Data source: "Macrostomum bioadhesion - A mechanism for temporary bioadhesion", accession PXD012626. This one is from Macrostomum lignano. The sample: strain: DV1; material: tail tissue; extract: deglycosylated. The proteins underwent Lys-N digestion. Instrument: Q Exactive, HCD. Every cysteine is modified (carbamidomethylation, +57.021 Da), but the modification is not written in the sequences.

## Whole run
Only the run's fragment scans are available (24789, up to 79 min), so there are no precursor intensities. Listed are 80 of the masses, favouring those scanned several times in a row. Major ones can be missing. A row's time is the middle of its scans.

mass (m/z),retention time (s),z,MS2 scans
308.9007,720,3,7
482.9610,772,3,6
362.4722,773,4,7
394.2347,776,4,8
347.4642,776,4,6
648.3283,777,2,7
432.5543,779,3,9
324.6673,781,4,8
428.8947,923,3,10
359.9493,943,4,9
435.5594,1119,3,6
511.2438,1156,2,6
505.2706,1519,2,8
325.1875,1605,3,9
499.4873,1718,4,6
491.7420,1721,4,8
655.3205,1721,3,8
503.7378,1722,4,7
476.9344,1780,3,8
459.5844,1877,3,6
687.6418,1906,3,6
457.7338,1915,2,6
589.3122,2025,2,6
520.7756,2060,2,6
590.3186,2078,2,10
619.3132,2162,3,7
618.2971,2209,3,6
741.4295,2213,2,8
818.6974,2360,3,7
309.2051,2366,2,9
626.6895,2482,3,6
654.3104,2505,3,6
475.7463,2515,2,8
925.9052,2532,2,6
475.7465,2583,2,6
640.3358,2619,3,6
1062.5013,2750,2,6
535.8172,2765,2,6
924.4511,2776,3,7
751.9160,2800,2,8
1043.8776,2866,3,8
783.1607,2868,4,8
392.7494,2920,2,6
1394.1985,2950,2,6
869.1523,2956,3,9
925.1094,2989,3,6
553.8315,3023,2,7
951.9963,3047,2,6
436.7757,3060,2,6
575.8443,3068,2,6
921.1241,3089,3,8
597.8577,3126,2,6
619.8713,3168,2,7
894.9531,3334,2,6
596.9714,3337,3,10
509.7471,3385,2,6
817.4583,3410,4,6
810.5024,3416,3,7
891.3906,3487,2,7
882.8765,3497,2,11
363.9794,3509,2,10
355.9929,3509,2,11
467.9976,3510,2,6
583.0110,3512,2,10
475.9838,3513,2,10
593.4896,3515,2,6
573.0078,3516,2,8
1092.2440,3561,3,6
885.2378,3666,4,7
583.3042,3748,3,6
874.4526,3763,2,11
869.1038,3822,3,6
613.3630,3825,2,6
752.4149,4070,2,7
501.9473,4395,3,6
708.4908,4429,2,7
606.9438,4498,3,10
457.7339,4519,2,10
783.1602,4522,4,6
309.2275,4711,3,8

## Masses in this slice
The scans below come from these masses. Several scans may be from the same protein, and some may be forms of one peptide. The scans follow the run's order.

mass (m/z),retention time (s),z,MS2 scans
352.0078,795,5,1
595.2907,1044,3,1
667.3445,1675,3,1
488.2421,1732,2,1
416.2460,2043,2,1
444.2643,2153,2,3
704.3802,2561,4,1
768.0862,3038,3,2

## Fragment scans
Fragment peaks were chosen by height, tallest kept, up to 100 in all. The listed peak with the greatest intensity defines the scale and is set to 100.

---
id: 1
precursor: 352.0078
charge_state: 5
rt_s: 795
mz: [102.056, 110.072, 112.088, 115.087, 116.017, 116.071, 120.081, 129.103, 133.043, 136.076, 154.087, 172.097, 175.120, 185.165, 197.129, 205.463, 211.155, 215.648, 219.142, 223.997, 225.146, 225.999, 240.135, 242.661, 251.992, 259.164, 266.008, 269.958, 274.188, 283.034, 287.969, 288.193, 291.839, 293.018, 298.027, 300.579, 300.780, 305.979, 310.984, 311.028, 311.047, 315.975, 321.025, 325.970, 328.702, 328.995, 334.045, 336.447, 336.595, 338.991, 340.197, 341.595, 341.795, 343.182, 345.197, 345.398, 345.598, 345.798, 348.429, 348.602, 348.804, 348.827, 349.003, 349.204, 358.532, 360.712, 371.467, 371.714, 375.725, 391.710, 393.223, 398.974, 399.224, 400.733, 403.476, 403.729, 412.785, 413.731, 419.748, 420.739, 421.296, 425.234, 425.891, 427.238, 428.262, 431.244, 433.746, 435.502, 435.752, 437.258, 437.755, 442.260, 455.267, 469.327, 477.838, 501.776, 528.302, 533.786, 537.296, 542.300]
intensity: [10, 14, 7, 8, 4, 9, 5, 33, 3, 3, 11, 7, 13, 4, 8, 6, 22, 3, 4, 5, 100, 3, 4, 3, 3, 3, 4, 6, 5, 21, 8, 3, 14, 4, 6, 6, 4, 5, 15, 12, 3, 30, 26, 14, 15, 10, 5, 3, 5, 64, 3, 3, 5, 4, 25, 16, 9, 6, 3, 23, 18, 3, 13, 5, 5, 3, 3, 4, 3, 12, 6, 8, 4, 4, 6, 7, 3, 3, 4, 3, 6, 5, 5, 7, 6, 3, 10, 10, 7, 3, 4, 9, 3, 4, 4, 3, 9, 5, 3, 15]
Peak assignments: 175.120 [y1], 274.188 [y2], 215.648 [y3++], 225.146 [y5+++], 437.258 [y7++], 291.839 [y7+++], 501.776 [y8++], 537.296 [y9++], 358.532 [y9+++], 300.579 [y12^5], 442.260 [b7++], 542.300 [b9++], 328.702 [y5-NH3++], 393.223 [y6-NH3++], 240.135 [b2-H2O], 433.746 [b7-NH3++], 533.786 [b9-NH3++], 348.602 [p-NH3^5], 102.056 [imm(E)], 112.088 [imm(R-NH3)], 300.780 [y12^5 iso1], 348.804 [p-NH3^5 iso1], 349.003 [p-NH3^5 iso2], 349.204 [p-NH3^5 iso3], 437.755 [y7++ iso1]
Plausible peptides:
1. KERRLAEAESRRVR: 99%

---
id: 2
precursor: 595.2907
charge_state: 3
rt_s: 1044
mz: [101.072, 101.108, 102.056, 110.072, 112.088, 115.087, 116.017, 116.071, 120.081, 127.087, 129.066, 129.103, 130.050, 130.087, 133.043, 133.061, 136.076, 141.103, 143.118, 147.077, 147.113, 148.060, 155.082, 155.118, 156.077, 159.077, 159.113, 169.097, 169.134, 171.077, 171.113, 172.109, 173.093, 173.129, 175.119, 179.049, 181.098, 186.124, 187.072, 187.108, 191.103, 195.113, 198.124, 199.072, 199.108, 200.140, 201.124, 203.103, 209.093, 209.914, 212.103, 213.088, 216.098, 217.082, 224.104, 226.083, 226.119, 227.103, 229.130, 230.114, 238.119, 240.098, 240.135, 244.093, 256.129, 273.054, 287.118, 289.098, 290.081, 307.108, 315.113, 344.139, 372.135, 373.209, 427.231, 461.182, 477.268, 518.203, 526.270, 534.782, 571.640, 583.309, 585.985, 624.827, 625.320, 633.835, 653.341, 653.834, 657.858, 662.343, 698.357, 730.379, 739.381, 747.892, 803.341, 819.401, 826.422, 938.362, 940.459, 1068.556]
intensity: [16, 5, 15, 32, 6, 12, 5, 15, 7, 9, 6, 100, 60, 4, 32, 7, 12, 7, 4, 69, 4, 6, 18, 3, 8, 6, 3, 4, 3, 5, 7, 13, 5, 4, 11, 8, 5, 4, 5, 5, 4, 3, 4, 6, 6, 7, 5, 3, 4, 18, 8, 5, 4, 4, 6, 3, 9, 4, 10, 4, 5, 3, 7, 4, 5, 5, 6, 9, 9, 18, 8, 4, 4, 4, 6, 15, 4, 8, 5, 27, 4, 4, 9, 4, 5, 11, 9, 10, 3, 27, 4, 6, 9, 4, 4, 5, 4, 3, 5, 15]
Peak assignments: 147.077 [y1], 307.108 [y2], 461.182 [y4], 518.203 [y5], 477.268 [b8++], 1068.556 [b9], 534.782 [b9++], 583.309 [b10++], 633.835 [b11++], 662.343 [b12++], 739.381 [b14++], 819.401 [b15++], 129.066 [y1-H2O], 130.050 [y1-NH3], 289.098 [y2-H2O], 290.081 [y2-NH3], 226.119 [b2-NH3], 526.270 [b9-NH3++], 624.827 [b11-H2O++], 625.320 [b11-NH3++], 653.341 [b12-H2O++], 653.834 [b12-NH3++], 730.379 [b14-H2O++], 101.108 [a1], 212.103 [internal GPG], 238.119 [internal PTG-H2O], 256.129 [internal PTG], 315.113 [internal PGC], 372.135 [internal GPGC], 101.072 [imm(Q)], 112.088 [imm(R-NH3)], 133.043 [imm(C(cam))]
Plausible peptides:
1. KNQGRLQQDPTGPGCQ: 90%

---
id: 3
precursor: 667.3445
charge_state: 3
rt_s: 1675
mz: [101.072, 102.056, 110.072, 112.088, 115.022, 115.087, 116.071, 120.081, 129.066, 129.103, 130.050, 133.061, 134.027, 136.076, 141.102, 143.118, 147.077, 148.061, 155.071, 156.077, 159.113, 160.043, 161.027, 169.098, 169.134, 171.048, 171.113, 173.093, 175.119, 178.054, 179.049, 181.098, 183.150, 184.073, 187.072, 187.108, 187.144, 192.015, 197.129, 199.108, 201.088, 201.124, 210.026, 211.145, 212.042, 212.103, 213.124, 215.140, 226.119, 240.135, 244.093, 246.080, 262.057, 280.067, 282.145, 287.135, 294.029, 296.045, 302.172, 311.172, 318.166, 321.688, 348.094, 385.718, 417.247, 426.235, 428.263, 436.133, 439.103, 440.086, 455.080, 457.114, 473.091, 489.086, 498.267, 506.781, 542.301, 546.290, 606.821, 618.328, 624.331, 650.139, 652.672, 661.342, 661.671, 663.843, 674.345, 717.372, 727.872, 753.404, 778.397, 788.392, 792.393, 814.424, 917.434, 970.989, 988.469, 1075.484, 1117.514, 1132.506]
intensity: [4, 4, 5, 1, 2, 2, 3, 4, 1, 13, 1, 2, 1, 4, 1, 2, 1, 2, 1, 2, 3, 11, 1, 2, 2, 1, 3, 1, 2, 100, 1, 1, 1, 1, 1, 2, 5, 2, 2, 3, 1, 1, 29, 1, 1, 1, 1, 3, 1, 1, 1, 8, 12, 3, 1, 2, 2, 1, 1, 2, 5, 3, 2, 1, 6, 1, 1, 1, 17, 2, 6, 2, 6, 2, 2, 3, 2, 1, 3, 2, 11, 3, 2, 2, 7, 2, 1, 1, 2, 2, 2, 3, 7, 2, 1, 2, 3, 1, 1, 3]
Peak assignments: 148.061 [y1], 417.247 [y3], 546.290 [y4], 674.345 [y5], 788.392 [y6], 917.434 [y7], 988.469 [y8], 1117.514 [y9], 321.688 [b5++], 385.718 [b6++], 506.781 [b8++], 542.301 [b9++], 606.821 [b10++], 663.843 [b11++], 727.872 [b12++], 792.393 [b13++], 130.050 [y1-H2O], 287.135 [y2-NH3], 753.404 [b6-NH3], 498.267 [b8-NH3++], 661.342 [p-H2O+++], 661.671 [p-NH3+++], 101.072 [imm(Q)], 102.056 [imm(E)], 112.088 [imm(R-NH3)]
Plausible peptides:
1. RTRVEQLEAENQELRE: 90%

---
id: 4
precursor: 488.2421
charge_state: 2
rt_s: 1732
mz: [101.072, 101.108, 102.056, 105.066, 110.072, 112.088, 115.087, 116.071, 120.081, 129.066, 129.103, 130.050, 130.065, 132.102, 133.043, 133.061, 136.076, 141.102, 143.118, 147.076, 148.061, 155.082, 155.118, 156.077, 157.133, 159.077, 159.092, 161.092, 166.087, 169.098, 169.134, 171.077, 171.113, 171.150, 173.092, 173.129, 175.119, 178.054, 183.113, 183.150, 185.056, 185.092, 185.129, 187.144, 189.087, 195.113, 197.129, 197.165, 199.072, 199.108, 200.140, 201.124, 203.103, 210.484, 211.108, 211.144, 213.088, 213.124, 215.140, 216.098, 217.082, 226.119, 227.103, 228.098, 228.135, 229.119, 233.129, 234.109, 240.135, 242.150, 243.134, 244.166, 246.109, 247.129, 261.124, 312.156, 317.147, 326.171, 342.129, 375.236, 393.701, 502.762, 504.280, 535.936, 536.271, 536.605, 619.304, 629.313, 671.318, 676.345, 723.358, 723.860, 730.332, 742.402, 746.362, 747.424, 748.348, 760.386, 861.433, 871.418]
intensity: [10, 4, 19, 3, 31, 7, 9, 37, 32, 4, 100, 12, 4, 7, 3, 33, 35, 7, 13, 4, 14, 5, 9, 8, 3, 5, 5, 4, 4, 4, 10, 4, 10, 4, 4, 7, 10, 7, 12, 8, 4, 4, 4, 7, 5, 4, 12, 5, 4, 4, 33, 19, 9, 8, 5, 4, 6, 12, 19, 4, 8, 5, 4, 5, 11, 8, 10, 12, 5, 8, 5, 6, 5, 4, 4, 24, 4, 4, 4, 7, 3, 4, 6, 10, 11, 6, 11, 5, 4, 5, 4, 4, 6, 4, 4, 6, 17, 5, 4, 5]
Peak assignments: no assignments
Plausible peptides: not identified

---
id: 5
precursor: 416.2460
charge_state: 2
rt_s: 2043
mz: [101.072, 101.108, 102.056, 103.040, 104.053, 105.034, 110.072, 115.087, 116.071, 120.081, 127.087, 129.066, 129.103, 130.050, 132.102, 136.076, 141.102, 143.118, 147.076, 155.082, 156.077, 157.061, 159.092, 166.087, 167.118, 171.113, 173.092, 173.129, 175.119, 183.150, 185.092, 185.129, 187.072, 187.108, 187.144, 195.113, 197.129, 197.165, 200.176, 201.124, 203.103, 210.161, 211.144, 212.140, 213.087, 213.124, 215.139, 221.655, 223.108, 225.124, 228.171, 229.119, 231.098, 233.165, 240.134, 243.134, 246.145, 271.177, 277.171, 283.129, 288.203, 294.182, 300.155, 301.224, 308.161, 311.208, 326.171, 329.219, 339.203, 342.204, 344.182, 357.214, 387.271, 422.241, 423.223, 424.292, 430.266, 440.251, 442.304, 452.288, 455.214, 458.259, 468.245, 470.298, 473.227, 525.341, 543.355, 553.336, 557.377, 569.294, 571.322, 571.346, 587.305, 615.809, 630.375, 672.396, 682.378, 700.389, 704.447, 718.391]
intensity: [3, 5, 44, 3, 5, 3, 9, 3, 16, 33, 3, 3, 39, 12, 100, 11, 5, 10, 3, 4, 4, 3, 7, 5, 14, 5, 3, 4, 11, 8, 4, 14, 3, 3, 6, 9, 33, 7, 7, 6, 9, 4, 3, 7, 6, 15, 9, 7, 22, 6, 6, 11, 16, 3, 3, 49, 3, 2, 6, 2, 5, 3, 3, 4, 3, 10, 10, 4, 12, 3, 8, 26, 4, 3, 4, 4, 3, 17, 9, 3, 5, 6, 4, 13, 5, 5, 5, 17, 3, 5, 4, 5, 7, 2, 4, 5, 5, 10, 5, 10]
Peak assignments: 132.102 [y1], 228.171 [b2], 357.214 [b3], 470.298 [b4], 571.346 [b5], 700.389 [b6], 243.134 [y2-H2O], 344.182 [y3-H2O], 210.161 [b2-H2O], 211.144 [b2-NH3], 339.203 [b3-H2O], 452.288 [b4-H2O], 553.336 [b5-H2O], 277.171 [b5-H2O++], 682.378 [b6-H2O], 101.108 [a1], 200.176 [a2], 329.219 [a3], 442.304 [a4], 543.355 [a5], 672.396 [a6], 342.204 [internal VEI], 473.227 [internal EITE], 102.056 [imm(E)]
Plausible peptides:
1. KVEITEL: 99%

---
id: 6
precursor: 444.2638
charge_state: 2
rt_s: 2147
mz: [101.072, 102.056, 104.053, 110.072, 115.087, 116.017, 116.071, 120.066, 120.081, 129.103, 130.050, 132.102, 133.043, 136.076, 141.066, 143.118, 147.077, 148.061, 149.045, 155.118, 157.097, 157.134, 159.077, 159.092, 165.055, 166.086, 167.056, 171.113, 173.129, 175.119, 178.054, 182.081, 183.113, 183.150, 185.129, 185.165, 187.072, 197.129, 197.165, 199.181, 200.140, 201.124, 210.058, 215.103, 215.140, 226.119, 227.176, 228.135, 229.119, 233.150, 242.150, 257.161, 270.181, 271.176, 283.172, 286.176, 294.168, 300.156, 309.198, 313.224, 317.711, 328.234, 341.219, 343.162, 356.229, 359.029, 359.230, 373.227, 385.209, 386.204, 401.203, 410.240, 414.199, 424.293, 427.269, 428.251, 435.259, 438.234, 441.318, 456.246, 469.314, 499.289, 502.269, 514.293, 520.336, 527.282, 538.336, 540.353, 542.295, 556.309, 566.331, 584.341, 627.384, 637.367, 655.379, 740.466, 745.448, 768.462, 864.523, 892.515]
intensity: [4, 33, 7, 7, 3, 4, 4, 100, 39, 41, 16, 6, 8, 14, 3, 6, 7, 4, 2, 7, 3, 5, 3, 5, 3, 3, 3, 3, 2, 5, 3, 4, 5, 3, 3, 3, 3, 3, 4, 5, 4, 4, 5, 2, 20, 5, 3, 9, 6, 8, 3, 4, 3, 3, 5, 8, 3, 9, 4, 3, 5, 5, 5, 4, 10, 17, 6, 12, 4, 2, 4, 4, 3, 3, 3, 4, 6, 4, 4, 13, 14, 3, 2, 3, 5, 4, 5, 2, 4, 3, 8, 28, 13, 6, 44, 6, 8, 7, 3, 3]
Peak assignments: 120.066 [y1], 233.150 [y2], 200.140 [b2], 257.161 [b3], 356.229 [b4], 469.314 [b5], 584.341 [b6], 655.379 [b7], 768.462 [b8], 102.056 [y1-H2O], 215.140 [y2-H2O], 286.176 [y3-H2O], 401.203 [y4-H2O], 514.293 [y5-H2O], 183.113 [b2-NH3], 566.331 [b6-H2O], 637.367 [b7-H2O], 328.234 [a4], 441.318 [a5], 627.384 [a7], 740.466 [a8], 435.259 [p-H2O++], 228.135 [internal AGV], 270.181 [internal GVL], 300.156 [internal LDA], 341.219 [internal AGVL], 385.209 [internal GVLD]
Plausible peptides:
1. KAGVLDALT: 99%

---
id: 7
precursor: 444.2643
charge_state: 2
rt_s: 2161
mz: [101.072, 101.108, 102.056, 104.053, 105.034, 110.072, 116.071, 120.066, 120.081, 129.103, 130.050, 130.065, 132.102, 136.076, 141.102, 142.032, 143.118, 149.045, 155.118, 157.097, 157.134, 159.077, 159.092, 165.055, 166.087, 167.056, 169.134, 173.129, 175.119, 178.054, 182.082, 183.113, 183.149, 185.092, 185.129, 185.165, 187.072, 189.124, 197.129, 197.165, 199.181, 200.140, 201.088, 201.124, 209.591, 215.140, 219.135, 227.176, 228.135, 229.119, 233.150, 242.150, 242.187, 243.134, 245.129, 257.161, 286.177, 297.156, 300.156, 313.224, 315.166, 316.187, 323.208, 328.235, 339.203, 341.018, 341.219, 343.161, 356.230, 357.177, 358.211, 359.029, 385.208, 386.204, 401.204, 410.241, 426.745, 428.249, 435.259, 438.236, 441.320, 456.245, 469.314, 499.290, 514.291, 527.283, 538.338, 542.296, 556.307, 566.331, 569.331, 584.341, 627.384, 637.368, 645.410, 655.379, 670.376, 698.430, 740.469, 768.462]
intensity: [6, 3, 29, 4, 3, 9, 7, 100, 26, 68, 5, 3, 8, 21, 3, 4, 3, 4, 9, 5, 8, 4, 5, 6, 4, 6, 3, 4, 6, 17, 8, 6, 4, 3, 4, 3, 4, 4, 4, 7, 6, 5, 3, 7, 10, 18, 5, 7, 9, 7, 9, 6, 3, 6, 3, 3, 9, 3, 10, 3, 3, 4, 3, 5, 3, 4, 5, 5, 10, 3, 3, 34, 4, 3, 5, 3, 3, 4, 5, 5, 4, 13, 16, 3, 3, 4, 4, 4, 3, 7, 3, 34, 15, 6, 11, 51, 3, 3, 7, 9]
Same precursor as scan 6 and at about the same time. Recurring here: that scan's b3, b4, b5, b6, b7, b8, y1 and y2.
Peak assignments: 120.066 [y1], 233.150 [y2], 200.140 [b2], 257.161 [b3], 356.230 [b4], 469.314 [b5], 584.341 [b6], 655.379 [b7], 768.462 [b8], 102.056 [y1-H2O], 215.140 [y2-H2O], 286.177 [y3-H2O], 401.204 [y4-H2O], 514.291 [y5-H2O], 670.376 [y7-H2O], 183.113 [b2-NH3], 339.203 [b4-NH3], 566.331 [b6-H2O], 637.368 [b7-H2O], 101.108 [a1], 328.235 [a4], 441.320 [a5], 627.384 [a7], 740.469 [a8], 435.259 [p-H2O++], 228.135 [internal AGV], 300.156 [internal LDA], 341.219 [internal AGVL], 385.208 [internal GVLD]
Plausible peptides:
1. KAGVLDALT: 99%

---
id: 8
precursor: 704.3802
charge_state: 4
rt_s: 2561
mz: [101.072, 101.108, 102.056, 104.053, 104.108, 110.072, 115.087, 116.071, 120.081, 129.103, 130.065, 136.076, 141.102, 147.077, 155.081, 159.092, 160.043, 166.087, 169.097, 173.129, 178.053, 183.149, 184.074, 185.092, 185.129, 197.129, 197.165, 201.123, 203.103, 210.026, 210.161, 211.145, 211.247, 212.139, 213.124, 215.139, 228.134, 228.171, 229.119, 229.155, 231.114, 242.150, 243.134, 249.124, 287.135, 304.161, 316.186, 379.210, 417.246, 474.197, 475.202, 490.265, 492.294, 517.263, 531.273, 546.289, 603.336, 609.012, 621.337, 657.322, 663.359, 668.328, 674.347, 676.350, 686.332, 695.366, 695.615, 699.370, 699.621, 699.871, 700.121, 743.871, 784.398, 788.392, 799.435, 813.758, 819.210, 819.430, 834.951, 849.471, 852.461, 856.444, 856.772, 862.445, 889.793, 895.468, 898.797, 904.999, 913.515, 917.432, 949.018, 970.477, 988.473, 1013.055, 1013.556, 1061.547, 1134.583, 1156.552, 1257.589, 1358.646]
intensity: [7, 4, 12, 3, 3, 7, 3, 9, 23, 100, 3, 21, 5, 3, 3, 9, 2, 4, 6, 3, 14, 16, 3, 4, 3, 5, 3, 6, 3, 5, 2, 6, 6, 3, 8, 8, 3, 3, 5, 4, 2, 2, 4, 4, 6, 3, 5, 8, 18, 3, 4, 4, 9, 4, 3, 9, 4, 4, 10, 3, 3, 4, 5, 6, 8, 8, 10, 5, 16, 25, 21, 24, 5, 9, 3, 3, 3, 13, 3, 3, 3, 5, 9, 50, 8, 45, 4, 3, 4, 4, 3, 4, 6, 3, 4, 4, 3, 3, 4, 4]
Peak assignments: 304.161 [y2], 417.246 [y3], 546.289 [y4], 674.347 [y5], 788.392 [y6], 917.432 [y7], 988.473 [y8], 1358.646 [y11], 819.430 [y20+++], 862.445 [y21+++], 895.468 [y22+++], 228.171 [b2], 609.012 [b15+++], 1013.055 [b17++], 287.135 [y2-NH3], 657.322 [y5-NH3], 210.161 [b2-H2O], 211.145 [b2-NH3], 101.108 [a1], 699.370 [p-H2O++++], 699.621 [p-NH3++++], 101.072 [imm(Q)], 102.056 [imm(E)], 699.871 [p-NH3++++ iso1], 700.121 [p-NH3++++ iso2], 1013.556 [b17++ iso1]
Plausible peptides:
1. KVEITELRTRVEQLEAENQELRE at M+2: 98%

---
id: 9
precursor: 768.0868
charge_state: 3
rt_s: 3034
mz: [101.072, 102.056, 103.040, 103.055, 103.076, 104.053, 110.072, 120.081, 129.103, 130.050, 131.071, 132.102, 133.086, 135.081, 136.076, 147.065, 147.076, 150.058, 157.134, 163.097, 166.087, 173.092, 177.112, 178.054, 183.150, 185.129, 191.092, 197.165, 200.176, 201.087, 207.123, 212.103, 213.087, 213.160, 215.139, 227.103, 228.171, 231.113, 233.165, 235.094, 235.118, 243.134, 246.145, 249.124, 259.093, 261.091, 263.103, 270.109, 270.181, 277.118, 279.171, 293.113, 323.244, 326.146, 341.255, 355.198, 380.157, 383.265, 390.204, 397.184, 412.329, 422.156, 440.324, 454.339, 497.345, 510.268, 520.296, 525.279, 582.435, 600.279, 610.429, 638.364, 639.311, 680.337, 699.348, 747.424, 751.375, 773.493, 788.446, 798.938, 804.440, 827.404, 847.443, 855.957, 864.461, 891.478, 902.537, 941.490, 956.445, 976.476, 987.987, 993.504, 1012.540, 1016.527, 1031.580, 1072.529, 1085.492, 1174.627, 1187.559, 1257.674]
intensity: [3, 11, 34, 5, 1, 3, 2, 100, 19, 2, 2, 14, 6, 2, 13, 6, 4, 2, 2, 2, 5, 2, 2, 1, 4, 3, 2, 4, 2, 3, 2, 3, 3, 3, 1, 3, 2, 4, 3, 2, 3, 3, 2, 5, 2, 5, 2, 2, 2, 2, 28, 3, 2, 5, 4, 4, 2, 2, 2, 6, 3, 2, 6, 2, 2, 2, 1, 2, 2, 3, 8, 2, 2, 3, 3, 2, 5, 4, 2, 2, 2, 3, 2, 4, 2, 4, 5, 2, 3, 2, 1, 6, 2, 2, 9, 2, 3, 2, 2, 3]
Peak assignments: 132.102 [y1], 279.171 [y2], 228.171 [b2], 341.255 [b3], 440.324 [b4], 497.345 [b5], 610.429 [b6], 773.493 [b7], 902.537 [b8], 1031.580 [b9], 1257.674 [b11], 798.938 [b14++], 855.957 [b15++], 891.478 [b16++], 1012.540 [b18++], 390.204 [y3-H2O], 323.244 [b3-H2O], 847.443 [b15-NH3++], 200.176 [a2], 412.329 [a4], 582.435 [a6], 157.134 [internal AL-CO], 185.129 [internal AL], 212.103 [internal PN], 213.160 [internal VL], 215.139 [internal LE-CO], 227.103 [internal EP], 243.134 [internal LE], 249.124 [internal EF-CO], 259.093 [internal EE], 270.181 [internal LVG], 277.118 [internal EF], 293.113 [internal YE], 326.146 [internal PNN], 355.198 [internal PEK], 383.265 [internal LVGL], 397.184 [internal PNNA], 422.156 [internal YEE], 510.268 [internal PNNAL], 639.311 [internal PNNALE], 680.337 [internal PEKPNN], 102.056 [imm(E)], 120.081 [imm(F)], 136.076 [imm(Y)]
Plausible peptides:
1. KVLVGLYEEPEKPNNALEFL: 99%

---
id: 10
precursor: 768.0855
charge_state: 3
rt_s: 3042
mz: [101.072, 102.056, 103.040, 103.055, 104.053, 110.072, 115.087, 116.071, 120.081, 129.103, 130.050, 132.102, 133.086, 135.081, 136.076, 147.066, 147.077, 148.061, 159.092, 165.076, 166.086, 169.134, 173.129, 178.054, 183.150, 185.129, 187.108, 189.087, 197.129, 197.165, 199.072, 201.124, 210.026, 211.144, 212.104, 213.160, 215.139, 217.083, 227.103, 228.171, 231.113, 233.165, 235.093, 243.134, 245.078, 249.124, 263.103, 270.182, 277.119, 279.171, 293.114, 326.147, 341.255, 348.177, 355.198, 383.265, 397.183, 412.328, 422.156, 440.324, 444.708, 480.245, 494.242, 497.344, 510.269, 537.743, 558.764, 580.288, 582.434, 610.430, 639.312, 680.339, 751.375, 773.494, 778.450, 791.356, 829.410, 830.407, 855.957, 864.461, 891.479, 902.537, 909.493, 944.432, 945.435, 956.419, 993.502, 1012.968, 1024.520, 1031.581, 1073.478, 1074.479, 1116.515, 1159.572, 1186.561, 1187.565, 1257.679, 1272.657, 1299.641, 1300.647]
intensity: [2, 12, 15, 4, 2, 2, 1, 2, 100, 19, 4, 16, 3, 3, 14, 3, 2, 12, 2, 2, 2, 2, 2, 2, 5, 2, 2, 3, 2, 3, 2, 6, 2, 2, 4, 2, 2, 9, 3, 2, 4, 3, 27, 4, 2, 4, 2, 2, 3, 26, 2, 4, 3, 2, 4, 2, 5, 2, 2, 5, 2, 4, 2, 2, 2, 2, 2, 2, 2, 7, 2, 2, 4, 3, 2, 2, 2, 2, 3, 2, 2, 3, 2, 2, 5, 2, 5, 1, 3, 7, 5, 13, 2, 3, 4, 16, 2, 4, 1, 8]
Same precursor as scan 9 and at about the same time. The peaks in common include scan 9's b7, b8, b9, b11, b15++, b16++, y1 and y2.
Peak assignments: 132.102 [y1], 279.171 [y2], 228.171 [b2], 341.255 [b3], 440.324 [b4], 497.344 [b5], 610.430 [b6], 773.494 [b7], 902.537 [b8], 1031.581 [b9], 1257.679 [b11], 855.957 [b15++], 891.479 [b16++], 211.144 [b2-NH3], 412.328 [a4], 582.434 [a6], 270.182 [internal LVG], 326.147 [internal PNN], 355.198 [internal PEK], 383.265 [internal LVGL], 397.183 [internal PNNA], 422.156 [internal YEE], 510.269 [internal PNNAL], 639.312 [internal PNNALE], 680.339 [internal PEKPNN], 102.056 [imm(E)], 120.081 [imm(F)], 136.076 [imm(Y)]
Plausible peptides:
1. KVLVGLYEEPEKPNNALEFL: 99%

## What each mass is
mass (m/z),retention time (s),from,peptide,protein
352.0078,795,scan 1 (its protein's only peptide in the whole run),KERRLAEAESRRVR,PC4 domain-containing protein (A0A1I8GHC3) (rests on one peptide)
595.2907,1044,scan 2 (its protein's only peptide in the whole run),KNQGRLQQDPTGPGCQ,WSC domain-containing protein (A0A267E7G2) (rests on one peptide)
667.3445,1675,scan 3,RTRVEQLEAENQELRE,a variant or close relative of c-Myc-binding protein (A0A267DXN0)
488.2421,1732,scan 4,not assigned,-
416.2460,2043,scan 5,KVEITEL,c-Myc-binding protein (A0A267DXN0)
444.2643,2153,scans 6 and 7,KAGVLDALT,c-Myc-binding protein (A0A267DXN0)
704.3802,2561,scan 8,KVEITELRTRVEQLEAENQELRE at M+2,a variant or close relative of c-Myc-binding protein (A0A267DXN0)
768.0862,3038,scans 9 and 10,KVLVGLYEEPEKPNNALEFL,c-Myc-binding protein (A0A267DXN0)

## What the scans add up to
- Scans 3, 5, 6, 7, 8, 9 and 10: 5 peptides of c-Myc-binding protein (BOX15_Mlig003992g1, A0A267DXN0) or of its close relatives.